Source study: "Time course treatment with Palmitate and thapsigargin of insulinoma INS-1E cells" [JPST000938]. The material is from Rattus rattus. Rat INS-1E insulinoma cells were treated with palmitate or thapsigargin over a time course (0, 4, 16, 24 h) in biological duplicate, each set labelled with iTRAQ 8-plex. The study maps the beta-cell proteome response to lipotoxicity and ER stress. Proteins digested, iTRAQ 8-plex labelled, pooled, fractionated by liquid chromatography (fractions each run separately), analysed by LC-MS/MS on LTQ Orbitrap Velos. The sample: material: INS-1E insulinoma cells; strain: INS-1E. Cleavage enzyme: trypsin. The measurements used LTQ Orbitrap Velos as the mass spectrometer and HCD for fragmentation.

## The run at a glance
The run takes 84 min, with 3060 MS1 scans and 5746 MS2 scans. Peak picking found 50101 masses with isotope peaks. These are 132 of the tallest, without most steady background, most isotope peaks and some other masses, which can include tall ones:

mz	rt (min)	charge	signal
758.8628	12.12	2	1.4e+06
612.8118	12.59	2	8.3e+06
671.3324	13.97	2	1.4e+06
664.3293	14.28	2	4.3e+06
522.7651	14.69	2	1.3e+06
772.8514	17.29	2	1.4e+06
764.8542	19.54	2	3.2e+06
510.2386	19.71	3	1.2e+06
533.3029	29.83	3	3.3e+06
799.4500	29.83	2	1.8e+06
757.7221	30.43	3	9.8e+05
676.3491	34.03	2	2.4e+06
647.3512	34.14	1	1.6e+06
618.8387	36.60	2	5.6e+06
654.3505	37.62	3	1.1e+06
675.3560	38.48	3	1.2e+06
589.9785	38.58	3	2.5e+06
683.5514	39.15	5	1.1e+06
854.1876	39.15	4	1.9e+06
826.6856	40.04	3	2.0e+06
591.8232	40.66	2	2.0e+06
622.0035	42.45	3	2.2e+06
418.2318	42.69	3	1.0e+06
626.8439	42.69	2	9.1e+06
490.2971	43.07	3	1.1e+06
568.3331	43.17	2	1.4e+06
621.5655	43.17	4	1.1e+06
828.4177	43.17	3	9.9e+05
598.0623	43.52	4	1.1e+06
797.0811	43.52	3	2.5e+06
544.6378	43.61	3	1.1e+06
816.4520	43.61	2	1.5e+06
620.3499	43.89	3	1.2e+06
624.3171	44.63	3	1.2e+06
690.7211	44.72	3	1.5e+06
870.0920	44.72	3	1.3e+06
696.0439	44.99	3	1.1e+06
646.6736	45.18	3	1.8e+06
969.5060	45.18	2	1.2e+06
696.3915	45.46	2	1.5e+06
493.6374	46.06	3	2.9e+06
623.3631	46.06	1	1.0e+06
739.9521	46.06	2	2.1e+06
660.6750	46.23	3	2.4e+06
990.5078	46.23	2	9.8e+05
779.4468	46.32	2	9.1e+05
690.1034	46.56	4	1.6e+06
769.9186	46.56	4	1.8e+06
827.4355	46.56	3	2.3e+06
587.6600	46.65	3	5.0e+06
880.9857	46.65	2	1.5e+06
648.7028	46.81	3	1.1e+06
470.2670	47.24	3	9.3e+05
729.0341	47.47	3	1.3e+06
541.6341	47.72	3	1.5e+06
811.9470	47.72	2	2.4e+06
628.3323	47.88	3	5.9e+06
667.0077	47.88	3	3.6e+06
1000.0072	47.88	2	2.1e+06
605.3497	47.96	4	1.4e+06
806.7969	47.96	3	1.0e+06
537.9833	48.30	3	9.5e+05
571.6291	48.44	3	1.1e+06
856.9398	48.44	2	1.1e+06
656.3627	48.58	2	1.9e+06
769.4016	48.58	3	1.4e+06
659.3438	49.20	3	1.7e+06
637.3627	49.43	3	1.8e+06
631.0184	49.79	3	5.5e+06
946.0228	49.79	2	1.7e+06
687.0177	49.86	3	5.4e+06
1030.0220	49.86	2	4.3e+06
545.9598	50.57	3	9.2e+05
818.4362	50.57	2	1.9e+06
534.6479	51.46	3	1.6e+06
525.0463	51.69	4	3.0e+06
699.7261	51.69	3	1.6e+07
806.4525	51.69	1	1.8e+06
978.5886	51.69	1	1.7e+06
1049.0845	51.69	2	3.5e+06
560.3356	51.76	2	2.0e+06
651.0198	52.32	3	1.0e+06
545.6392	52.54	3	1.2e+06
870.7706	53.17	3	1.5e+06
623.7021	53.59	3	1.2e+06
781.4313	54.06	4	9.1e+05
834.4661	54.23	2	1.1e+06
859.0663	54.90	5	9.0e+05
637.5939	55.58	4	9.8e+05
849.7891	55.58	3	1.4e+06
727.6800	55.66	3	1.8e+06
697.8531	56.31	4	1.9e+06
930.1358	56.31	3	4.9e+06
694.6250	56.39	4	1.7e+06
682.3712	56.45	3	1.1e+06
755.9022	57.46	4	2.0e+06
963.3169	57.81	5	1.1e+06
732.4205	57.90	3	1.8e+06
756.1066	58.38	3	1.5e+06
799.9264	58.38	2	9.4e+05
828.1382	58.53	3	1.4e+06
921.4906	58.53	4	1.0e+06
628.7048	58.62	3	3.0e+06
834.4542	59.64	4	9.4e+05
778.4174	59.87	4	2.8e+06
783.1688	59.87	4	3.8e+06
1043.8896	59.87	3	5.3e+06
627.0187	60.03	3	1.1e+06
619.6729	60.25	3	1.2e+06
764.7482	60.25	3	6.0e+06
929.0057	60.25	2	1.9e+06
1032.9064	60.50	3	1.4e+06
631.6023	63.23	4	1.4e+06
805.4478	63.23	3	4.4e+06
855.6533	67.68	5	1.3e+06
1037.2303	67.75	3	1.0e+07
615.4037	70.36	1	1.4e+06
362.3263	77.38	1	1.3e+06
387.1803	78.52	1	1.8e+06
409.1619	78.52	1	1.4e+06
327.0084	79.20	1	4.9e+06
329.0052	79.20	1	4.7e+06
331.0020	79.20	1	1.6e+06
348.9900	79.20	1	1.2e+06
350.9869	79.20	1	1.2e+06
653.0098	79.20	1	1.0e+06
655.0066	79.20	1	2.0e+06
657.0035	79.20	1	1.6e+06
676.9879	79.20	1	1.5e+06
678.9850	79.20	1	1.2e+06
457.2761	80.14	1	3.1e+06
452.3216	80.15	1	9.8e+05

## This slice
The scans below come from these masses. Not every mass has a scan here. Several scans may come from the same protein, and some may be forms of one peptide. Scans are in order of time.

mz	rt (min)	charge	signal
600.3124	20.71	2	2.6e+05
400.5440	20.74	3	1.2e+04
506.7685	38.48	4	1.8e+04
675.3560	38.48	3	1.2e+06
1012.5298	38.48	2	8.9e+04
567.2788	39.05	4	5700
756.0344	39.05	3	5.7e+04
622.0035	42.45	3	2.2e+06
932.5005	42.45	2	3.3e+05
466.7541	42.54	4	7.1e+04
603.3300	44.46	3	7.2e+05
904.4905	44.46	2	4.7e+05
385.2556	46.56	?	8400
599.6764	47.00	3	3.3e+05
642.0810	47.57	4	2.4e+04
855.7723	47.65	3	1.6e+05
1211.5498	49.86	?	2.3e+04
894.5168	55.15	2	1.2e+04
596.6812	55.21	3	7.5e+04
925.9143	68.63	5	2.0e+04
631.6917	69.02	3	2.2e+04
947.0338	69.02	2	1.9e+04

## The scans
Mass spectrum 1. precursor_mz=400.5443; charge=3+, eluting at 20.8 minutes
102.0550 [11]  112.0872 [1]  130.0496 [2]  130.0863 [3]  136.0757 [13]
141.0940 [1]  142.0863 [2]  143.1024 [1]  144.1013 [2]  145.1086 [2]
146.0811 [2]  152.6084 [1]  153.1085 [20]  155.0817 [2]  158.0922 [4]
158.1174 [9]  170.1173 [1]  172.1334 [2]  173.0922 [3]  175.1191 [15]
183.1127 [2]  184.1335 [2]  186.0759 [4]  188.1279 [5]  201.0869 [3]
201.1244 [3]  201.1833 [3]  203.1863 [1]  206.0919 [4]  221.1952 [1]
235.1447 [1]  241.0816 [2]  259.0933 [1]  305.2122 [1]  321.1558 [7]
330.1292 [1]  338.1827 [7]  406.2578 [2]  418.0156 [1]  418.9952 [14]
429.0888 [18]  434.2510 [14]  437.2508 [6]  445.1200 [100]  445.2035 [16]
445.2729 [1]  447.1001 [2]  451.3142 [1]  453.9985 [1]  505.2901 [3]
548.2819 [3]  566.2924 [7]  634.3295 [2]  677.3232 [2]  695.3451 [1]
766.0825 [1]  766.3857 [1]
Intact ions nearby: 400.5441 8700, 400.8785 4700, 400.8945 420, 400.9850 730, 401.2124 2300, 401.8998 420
Best match: (itraq8)-EAEEVYR
Est. probability: 0.99
Also possible: none
Protein: RNA-binding protein Luc7-like (Luc7l2, B2RYP6, Rattus norvegicus)
Fragment annotation: y1 (175.1191); b1 (434.2510); Y immonium (136.0757); E immonium (102.0550); y4 (566.2924); y2-NH3 (321.1558); y2 (338.1827); y3 (437.2508); y1-NH3 (158.0922); y4-H2O (548.2819); b2 (505.2901); b3 (634.3295); y5-H2O (677.3232); a1 (406.2578); y6 (766.3857); y5 (695.3451); R-NH3 immonium (112.0872); int. AEE (330.1292); cleaved tag (305.2122)

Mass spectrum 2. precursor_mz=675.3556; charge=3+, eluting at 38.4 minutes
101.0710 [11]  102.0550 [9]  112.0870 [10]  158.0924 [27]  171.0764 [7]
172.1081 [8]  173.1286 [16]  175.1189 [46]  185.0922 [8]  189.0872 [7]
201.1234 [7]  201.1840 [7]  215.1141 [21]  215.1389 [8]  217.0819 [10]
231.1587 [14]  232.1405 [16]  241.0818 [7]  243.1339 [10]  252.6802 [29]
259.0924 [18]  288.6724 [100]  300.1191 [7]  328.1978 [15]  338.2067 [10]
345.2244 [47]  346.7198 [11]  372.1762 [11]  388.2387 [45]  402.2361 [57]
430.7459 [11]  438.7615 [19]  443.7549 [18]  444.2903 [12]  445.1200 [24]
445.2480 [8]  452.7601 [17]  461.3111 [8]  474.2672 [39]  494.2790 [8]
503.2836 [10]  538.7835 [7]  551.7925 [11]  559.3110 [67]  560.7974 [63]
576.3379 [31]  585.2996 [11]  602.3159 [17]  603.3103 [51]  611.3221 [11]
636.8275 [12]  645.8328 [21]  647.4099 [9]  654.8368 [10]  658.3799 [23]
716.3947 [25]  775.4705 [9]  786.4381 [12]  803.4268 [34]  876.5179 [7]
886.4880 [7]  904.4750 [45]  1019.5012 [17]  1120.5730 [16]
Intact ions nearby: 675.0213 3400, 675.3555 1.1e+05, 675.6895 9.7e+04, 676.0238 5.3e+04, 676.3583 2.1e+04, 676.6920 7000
Best match: (itraq8)-RDVQTTDTSIEELGR
Est. probability: 0.99
Also possible: none
Protein: Stomatin-like protein 2, mitochondrial (Stoml2, Q4FZT0, Rattus norvegicus)
Fragment annotation: b2^2 (288.6724); b2-NH3 (559.3110); b7^2 (560.7974); b4^2 (402.2361); y5 (603.3103); y3 (345.2244); y1 (175.1189); y8 (904.4750); y4 (474.2672); y7 (803.4268); b2 (576.3379); y1-NH3 (158.0924); y6 (716.3947); b3-NH3 (658.3799); b9-H2O^2 (645.8328); y2-NH3 (215.1141); int. EE (259.0924); b5-H2O^2 (443.7549); y9 (1019.5012); b8-H2O^2 (602.3159); b5^2 (452.7601); b7 (1120.5730); int. SI-CO (173.1286); y2 (232.1405); y3-NH3 (328.1978); b1^2 (231.1587); b4-NH3 (786.4381); y5-H2O (585.2996); int. IEE (372.1762); Q immonium (101.0710); b7-H2O^2 (551.7925); b8^2 (611.3221); int. TD (217.0819); int. IE (243.1339); b9^2 (654.8368); b3^2 (338.2067); b6^2 (503.2836); R-NH3 immonium (112.0870); E immonium (102.0550); a3 (647.4099); int. IE-CO (215.1389); b1 (461.3111); b6-H2O^2 (494.2790); int. TS (189.0872); b5-H2O (886.4880); int. SI (201.1234); int. EE-H2O (241.0818); int. TS-H2O (171.0764)

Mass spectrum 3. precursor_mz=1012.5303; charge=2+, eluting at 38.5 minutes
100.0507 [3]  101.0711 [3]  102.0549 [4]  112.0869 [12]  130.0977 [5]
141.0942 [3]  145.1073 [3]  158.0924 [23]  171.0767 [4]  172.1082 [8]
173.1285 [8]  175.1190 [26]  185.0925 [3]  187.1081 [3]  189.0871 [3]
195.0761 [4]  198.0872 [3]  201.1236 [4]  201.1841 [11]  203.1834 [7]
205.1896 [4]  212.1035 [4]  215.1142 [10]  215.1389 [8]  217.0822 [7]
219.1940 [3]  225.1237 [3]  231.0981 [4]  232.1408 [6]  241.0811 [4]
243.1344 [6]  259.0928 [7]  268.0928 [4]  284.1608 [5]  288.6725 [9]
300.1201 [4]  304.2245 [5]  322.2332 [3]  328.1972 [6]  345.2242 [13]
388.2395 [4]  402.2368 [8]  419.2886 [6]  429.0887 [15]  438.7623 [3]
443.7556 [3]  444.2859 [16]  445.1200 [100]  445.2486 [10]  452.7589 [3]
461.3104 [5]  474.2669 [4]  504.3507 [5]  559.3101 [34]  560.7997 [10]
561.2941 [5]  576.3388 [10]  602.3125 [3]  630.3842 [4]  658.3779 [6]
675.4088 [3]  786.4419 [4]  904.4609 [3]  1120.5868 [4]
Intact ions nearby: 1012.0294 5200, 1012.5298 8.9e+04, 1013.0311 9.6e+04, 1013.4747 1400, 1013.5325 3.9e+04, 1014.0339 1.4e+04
The same neutral mass as scan 2, in a different charge state and at about the same time. Recurring here: scan 2's b2, b7, b7^2, y1, y2, y3, y4 and y8.
Best match: (itraq8)-RDVQTTDTSIEELGR
Est. probability: 0.99
Also possible: none
Protein: Stomatin-like protein 2, mitochondrial (Stoml2, Q4FZT0, Rattus norvegicus)
Fragment annotation: b2-NH3 (559.3101); y1 (175.1190); y1-NH3 (158.0924); y3 (345.2242); R-NH3 immonium (112.0869); y2-NH3 (215.1142); b7^2 (560.7997); b2 (576.3388); y2 (232.1408); y3-NH3 (328.1972); b3-NH3 (658.3779); b1 (461.3104); b7^2 M+1 (561.2941); b4-NH3 (786.4419); E immonium (102.0549); b7 (1120.5868); y4 (474.2669); b8-H2O^2 (602.3125); b3 (675.4088); Q immonium (101.0711); y8 (904.4609)

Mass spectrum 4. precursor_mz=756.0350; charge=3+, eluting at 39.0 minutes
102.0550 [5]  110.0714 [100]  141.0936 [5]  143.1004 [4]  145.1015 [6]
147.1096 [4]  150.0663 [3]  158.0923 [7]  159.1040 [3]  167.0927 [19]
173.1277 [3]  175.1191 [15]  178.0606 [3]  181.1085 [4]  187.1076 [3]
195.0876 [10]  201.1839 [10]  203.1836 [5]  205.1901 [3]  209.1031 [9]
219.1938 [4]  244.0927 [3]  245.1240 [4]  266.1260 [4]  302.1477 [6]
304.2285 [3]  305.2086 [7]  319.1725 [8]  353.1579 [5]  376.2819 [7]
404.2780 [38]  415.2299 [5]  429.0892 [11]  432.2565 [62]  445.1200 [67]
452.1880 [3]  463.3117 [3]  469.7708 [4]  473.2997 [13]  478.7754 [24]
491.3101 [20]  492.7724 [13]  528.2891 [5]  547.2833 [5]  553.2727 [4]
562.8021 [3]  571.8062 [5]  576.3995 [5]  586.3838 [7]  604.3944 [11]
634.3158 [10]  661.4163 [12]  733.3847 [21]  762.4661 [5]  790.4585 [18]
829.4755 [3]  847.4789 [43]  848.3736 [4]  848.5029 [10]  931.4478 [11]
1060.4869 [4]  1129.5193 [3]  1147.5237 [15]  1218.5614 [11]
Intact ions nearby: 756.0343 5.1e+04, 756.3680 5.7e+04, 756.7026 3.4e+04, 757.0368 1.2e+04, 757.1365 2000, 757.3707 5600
Best match: (itraq8)-VSIGEGHASEM(ox)DVSDLGSR
Est. probability: 0.99
Also possible: none
Protein: Single Ig IL-1-related receptor (Sigirr, Q4V892, Rattus norvegicus)
Fragment annotation: H immonium (110.0714); y4 (432.2565); b6 (847.4789); b1 (404.2780); y7 (733.3847); b2 (491.3101); int. GH-CO (167.0927); b5 (790.4585); y11-CH4SO (1147.5237); y1 (175.1191); b2-H2O (473.2997); b7^2 (492.7724); b4 (661.4163); y9-CH4SO (931.4478); y12-CH4SO (1218.5614); b3 (604.3944); int. GH (195.0876); y6 (634.3158); int. HA (209.1031); y3 (319.1725); b3-H2O (586.3838); cleaved tag (305.2086); y1-NH3 (158.0923); a1 (376.2819); y3-NH3 (302.1477); y4-NH3 (415.2299); int. GHAS (353.1579); y5 (547.2833); b9^2 (571.8062); b8^2 (528.2891); a3 (576.3995); a5 (762.4661); E immonium (102.0550); y2-NH3 (245.1240); y10-CH4SO (1060.4869); int. HA-CO (181.1085); int. GHA (266.1260); b9-H2O^2 (562.8021); int. GEG (244.0927); b6-H2O (829.4755); int. VS (187.1076); a2 (463.3117)

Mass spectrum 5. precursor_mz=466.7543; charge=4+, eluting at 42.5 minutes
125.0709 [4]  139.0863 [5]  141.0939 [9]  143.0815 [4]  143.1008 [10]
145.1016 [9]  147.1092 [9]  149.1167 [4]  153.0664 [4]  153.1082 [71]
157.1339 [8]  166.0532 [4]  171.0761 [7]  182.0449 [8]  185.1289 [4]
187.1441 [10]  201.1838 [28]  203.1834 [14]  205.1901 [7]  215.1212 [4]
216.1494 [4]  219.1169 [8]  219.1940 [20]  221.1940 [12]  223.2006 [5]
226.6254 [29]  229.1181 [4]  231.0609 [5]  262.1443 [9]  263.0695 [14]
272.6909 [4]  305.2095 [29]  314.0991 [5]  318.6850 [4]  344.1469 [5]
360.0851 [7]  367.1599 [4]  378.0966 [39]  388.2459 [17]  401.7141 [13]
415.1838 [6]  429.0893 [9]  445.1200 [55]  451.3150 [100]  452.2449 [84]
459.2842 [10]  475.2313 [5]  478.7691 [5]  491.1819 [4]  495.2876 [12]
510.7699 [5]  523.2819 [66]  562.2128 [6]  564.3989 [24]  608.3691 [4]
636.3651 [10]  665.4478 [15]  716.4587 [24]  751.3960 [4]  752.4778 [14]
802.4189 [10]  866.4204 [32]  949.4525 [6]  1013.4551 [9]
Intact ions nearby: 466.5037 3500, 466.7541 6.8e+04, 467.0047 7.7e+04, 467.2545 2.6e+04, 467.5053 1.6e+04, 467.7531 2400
Best match: (itraq8)-M(ox)ALDDM(ox)VSTLK(itraq8)
Est. probability: 0.99
Also possible: none
Protein: T-complex protein 1 subunit gamma (Cct3, Q6P502, Rattus norvegicus)
Fragment annotation: y1 (451.3150); b1 (452.2449); b2 (523.2819); int. DDM(ox) (378.0966); b5 (866.4204); cleaved tag (305.2095); y2 (564.3989); y3 (665.4478); y4 (752.4778); a2 (495.2876); b2-CH4SO (459.2842); b3 (636.3651); b5-CH4SO (802.4189); b6 (1013.4551); int. ALDD (415.1838); b6-CH4SO (949.4525); int. LDD (344.1469); a3 (608.3691); b4 (751.3960); int. LDDM(ox) (491.1819)

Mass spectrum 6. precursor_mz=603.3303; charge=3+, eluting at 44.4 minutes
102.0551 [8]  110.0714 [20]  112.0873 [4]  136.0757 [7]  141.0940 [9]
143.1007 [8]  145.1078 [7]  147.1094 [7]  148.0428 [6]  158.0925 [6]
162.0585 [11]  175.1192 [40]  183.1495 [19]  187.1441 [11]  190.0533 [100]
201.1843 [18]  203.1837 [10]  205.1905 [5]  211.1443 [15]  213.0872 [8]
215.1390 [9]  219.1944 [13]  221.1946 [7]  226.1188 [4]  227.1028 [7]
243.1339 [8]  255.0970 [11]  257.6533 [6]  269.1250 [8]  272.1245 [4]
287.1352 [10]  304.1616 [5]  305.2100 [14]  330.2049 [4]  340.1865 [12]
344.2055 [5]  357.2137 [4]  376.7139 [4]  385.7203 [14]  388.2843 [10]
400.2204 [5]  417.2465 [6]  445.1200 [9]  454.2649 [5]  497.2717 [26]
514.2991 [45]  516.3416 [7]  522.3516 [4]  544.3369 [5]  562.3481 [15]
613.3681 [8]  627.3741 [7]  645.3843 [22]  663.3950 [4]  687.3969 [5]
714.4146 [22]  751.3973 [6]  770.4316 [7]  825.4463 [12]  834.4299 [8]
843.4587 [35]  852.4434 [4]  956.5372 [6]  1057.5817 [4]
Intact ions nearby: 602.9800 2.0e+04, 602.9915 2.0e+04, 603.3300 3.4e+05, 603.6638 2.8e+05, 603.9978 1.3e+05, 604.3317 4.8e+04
Best match: (ac)-M(ox)EK(itraq8)TLETVPLER
Est. probability: 0.99
Also possible: none
Protein: Heterogeneous nuclear ribonucleoproteins A2/B1 (Hnrnpa2b1, A7VJC2, Rattus norvegicus)
Fragment annotation: b1 (190.0533); y4 (514.2991); y1 (175.1192); y7 (843.4587); y4-NH3 (497.2717); int. EK(itraq8)T-H2O (645.3843); y6 (714.4146); int. PL-CO (183.1495); int. EK(itraq8) (562.3481); int. PL (211.1443); cleaved tag (305.2100); y7-H2O (825.4463); int. PLE (340.1865); b2-CH4SO (255.0970); int. TL-CO (187.1441); a1 (162.0585); y2-NH3 (287.1352); int. TL (215.1390); y5 (613.3681); int. LE (243.1339); b4-H2O (834.4299); E immonium (102.0551); y3 (417.2465); y1-NH3 (158.0925); y8 (956.5372); b3 (751.3973); y4^2 (257.6533); y3-NH3 (400.2204); int. EK(itraq8)-H2O (544.3369); y2 (304.1616); b3-CH4SO (687.3969); int. EK(itraq8)T (663.3950); R-NH3 immonium (112.0873); y9 (1057.5817); b4 (852.4434)

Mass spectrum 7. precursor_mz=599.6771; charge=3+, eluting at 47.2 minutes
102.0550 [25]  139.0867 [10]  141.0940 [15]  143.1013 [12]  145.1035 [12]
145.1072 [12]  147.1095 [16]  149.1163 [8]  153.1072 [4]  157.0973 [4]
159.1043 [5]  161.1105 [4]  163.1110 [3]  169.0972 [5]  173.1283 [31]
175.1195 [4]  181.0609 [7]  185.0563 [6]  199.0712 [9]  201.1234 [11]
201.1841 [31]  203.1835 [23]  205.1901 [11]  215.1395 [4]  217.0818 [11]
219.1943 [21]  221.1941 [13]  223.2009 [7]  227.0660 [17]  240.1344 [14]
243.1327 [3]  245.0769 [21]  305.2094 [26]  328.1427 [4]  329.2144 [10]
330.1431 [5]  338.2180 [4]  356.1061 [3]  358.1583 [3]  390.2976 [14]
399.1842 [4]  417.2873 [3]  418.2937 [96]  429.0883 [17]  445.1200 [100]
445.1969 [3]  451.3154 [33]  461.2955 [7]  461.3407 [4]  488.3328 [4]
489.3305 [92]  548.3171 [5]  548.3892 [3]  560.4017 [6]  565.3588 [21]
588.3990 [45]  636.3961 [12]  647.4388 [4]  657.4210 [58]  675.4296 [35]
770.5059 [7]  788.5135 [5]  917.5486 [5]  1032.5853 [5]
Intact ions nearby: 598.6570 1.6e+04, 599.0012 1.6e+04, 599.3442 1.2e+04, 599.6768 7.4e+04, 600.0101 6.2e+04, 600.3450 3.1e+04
Best match: (itraq8)-IAVSIEDEANK(itraq8)
Est. probability: 0.99
Also possible: none
Protein: Family with sequence similarity 120 member A (Fam120a, D4AB03, Rattus norvegicus)
Fragment annotation: b1 (418.2937); b2 (489.3305); b4-H2O (657.4210); b3 (588.3990); b4 (675.4296); y1 (451.3154); int. SI-CO (173.1283); cleaved tag (305.2094); E immonium (102.0550); int. ED (245.0769); y2 (565.3588); int. ED-H2O (227.0660); a1 (390.2976); y3 (636.3961); int. SI (201.1234); int. ED-CO (217.0818); b5-H2O (770.5059); a3 (560.4017); b5 (788.5135); b6 (917.5486); b7 (1032.5853); int. IE-CO (215.1395); a4 (647.4388); a2 (461.3407); int. IE (243.1327); int. SIED (445.1969); int. IED (358.1583)

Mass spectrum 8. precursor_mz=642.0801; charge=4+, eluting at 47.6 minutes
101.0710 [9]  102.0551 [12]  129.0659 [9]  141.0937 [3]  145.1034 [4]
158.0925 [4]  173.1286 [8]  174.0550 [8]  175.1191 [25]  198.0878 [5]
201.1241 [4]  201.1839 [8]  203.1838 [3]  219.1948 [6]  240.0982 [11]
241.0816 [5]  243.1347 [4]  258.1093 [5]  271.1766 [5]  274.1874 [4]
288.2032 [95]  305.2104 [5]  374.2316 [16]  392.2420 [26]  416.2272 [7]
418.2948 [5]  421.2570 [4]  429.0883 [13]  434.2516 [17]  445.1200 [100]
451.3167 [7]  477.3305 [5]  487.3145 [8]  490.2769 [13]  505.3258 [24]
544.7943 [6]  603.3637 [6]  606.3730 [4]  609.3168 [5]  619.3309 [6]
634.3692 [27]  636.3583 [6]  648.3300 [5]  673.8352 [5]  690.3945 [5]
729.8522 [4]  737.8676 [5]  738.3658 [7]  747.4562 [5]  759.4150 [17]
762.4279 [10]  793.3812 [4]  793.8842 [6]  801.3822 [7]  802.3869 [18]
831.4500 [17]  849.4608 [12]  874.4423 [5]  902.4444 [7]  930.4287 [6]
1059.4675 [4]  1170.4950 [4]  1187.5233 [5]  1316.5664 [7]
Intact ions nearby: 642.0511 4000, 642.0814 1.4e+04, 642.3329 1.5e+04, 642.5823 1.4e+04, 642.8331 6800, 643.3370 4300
Best match: (itraq8)-SIEQSIEQEEGLNRSSADLR
Est. probability: 0.99
Also possible: none
Protein: Syntaxin-1A (Stx1a, P32851, Rattus norvegicus)
Fragment annotation: y2 (288.2032); b3 (634.3692); b1 (392.2420); y1 (175.1191); b2 (505.3258); y14^2 (802.3869); b5-H2O (831.4500); b5 (849.4608); E immonium (102.0551); int. EQ-H2O (240.0982); b4 (762.4279); Q immonium (101.0710); int. SI-CO (173.1286); b2-H2O (487.3145); y13^2 M+1 (738.3658); y16^2 (902.4444); y10^2 (544.7943); y14-H2O^2 M+1 (793.8842); y13^2 (737.8676); y11^2 (609.3168); a2 (477.3305); cleaved tag (305.2104); y12^2 (673.8352); y2-NH3 (271.1766); int. EQ (258.1093); y6 (648.3300); y14-H2O^2 (793.3812); int. SI (201.1241); int. IE (243.1347); a3 (606.3730); y1-NH3 (158.0925)

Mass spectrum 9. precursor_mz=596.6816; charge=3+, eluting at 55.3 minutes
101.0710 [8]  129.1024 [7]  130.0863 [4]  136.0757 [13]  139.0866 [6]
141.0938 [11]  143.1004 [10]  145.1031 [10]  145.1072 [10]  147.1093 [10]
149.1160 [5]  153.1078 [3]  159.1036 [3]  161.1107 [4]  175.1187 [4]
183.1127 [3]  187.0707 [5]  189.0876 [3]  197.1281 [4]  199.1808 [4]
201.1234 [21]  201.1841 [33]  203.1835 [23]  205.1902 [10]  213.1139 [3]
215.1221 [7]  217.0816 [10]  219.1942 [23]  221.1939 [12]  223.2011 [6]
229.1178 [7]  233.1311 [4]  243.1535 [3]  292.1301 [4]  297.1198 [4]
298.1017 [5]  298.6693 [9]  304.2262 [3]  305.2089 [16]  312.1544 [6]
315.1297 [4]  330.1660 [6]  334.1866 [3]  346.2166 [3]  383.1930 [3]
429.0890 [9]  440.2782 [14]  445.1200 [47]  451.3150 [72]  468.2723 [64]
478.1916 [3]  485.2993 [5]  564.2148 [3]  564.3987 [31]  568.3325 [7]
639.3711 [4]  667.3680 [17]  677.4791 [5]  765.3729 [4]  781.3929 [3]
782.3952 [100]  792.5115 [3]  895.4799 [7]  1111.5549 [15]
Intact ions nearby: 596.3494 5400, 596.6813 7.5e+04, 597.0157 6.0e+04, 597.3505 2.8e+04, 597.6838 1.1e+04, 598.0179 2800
Best match: (itraq8)-YQADITDLLK(itraq8)
Est. probability: 0.99
Also possible: none
Protein: Metastasis-associated protein MTA1 (Mta1, Q62599, Rattus norvegicus)
Fragment annotation: b4 (782.3952); y1 (451.3150); b1 (468.2723); y2 (564.3987); int. DI-CO (201.1234); b3 (667.3680); cleaved tag (305.2089); b7 (1111.5549); a1 (440.2782); Y immonium (136.0757); int. TD (217.0816); Q immonium (101.0710); b5 (895.4799); a2 (568.3325); int. DI (229.1178); int. DIT-H2O (312.1544); int. DIT (330.1660); y3 (677.4791); int. AD (187.0707); int. QAD (315.1297); a3 (639.3711); b4-NH3 (765.3729); y4 (792.5115); int. TD-CO (189.0876)

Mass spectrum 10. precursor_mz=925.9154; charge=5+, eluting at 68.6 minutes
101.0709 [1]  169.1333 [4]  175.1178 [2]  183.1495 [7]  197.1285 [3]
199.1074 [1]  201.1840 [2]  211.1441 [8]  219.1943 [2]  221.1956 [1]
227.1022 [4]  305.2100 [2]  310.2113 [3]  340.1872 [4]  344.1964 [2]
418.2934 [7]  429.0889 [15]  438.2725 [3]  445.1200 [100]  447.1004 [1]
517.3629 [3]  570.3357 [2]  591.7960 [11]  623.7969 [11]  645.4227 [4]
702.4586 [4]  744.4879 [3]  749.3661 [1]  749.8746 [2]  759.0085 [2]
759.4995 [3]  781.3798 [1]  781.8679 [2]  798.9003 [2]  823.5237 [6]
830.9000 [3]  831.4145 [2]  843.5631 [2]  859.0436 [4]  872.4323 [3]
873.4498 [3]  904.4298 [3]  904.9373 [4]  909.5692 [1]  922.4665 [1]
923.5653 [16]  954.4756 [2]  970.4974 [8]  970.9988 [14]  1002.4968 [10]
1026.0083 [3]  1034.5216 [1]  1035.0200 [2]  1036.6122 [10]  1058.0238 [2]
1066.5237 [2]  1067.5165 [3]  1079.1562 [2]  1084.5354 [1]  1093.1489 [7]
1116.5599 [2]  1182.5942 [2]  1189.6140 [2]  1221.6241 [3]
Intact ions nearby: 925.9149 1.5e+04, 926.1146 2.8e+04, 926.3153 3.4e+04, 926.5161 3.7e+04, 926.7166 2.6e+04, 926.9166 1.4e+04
Best match: (itraq8)-LVQVVQK(itraq8)LEAEPELPLVQPVFVTVDPERDDVAAM(ox)AR
Est. probability: 0.99
Also possible: none
Protein: Thymidine phosphorylase (Sco2, A0A8I5ZWG1, Rattus norvegicus)
Fragment annotation: b11^2 (923.5653); y11-CH4SO^2 (591.7960); y11^2 (623.7969); y18^2 (1002.4968); b13^2 (1036.6122); y26^3 (970.4974); b14^2 (1093.1489); b1 (418.2934); b9^2 (823.5237); y16^2 M+1 (904.9373); b10^2 (859.0436); b3 (645.4227); b7^2 (702.4586); int. PEL (340.1872); y16-CH4SO^2 (872.4323); b4 (744.4879); b2 (517.3629); y16^2 (904.4298); int. PLV (310.2113); int. VVQK(itraq8) (759.4995); y15^2 (830.9000); int. PLVQ (438.2725); b8^2 (759.0085); b5 (843.5631); y6-CH4SO (570.3357); int. PVF (344.1964); y19-NH3^2 (1058.0238); y15^2 M+1 (831.4145); y19-CH4SO^2 M+1 (1035.0200); y15-CH4SO^2 (798.9003); y1 (175.1178); y11-CH4SO (1182.5942); cleaved tag (305.2100); y19^2 (1066.5237); y14^2 (781.3798); y7 (749.3661); y19-CH4SO^2 (1034.5216); Q immonium (101.0709)

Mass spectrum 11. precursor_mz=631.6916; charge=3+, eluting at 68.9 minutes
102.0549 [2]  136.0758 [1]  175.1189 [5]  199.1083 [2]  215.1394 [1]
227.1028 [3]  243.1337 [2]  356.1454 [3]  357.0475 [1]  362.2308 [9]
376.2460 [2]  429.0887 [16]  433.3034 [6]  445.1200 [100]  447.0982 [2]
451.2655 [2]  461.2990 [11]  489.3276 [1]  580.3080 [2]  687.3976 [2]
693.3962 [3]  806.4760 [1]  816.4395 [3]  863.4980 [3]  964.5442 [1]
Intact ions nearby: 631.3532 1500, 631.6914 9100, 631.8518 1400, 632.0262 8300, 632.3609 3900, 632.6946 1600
Best match: (itraq8)-GVPEELTGLLEYLR
Est. probability: 0.99
Also possible: none
Protein: Transient receptor potential cation channel subfamily V member 2 (Trpv2, Q9WUD2, Rattus norvegicus)
Fragment annotation: b2 (461.2990); b1 (362.2308); a2 (433.3034); y1 (175.1189); b5 (816.4395); y7 (863.4980); y5 (693.3962); int. PEE (356.1454); b4 (687.3976); y4 (580.3080); y3 (451.2655); E immonium (102.0549); y8 (964.5442); Y immonium (136.0758); y6 (806.4760)

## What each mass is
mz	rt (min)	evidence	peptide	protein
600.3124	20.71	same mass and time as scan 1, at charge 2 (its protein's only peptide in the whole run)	(itraq8)-EAEEVYR	Luc7l2 (rests on one peptide)
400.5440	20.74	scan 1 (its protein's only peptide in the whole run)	(itraq8)-EAEEVYR	Luc7l2 (rests on one peptide)
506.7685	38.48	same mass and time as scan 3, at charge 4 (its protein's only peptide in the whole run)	(itraq8)-RDVQTTDTSIEELGR	Stoml2 (rests on one peptide)
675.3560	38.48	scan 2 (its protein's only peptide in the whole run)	(itraq8)-RDVQTTDTSIEELGR	Stoml2 (rests on one peptide)
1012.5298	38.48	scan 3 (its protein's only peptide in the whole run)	(itraq8)-RDVQTTDTSIEELGR	Stoml2 (rests on one peptide)
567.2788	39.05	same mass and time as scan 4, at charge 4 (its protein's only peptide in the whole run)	(itraq8)-VSIGEGHASEM(ox)DVSDLGSR	Sigirr (rests on one peptide)
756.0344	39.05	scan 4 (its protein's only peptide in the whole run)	(itraq8)-VSIGEGHASEM(ox)DVSDLGSR	Sigirr (rests on one peptide)
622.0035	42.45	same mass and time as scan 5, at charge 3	(itraq8)-M(ox)ALDDM(ox)VSTLK(itraq8)	Cct3
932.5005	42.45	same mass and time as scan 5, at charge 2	(itraq8)-M(ox)ALDDM(ox)VSTLK(itraq8)	Cct3
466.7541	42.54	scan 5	(itraq8)-M(ox)ALDDM(ox)VSTLK(itraq8)	Cct3
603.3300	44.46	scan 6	(ac)-M(ox)EK(itraq8)TLETVPLER	Hnrnpa2b1
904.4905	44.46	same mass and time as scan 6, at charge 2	(ac)-M(ox)EK(itraq8)TLETVPLER	Hnrnpa2b1
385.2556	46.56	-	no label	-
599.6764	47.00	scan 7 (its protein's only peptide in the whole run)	(itraq8)-IAVSIEDEANK(itraq8)	Fam120a (rests on one peptide)
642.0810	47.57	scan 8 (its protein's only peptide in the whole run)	(itraq8)-SIEQSIEQEEGLNRSSADLR	Stx1a (rests on one peptide)
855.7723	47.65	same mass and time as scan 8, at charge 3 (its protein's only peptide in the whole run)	(itraq8)-SIEQSIEQEEGLNRSSADLR	Stx1a (rests on one peptide)
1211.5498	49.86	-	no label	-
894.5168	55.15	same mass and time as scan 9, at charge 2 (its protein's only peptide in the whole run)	(itraq8)-YQADITDLLK(itraq8)	Mta1 (rests on one peptide)
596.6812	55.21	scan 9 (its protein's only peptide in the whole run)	(itraq8)-YQADITDLLK(itraq8)	Mta1 (rests on one peptide)
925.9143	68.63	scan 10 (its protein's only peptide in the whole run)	(itraq8)-LVQVVQK(itraq8)LEAEPELPLVQPVFVTVDPERDDVAAM(ox)AR	Sco2 (rests on one peptide)
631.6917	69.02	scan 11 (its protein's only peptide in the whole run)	(itraq8)-GVPEELTGLLEYLR	Trpv2 (rests on one peptide)
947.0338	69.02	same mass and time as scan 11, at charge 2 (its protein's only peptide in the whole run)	(itraq8)-GVPEELTGLLEYLR	Trpv2 (rests on one peptide)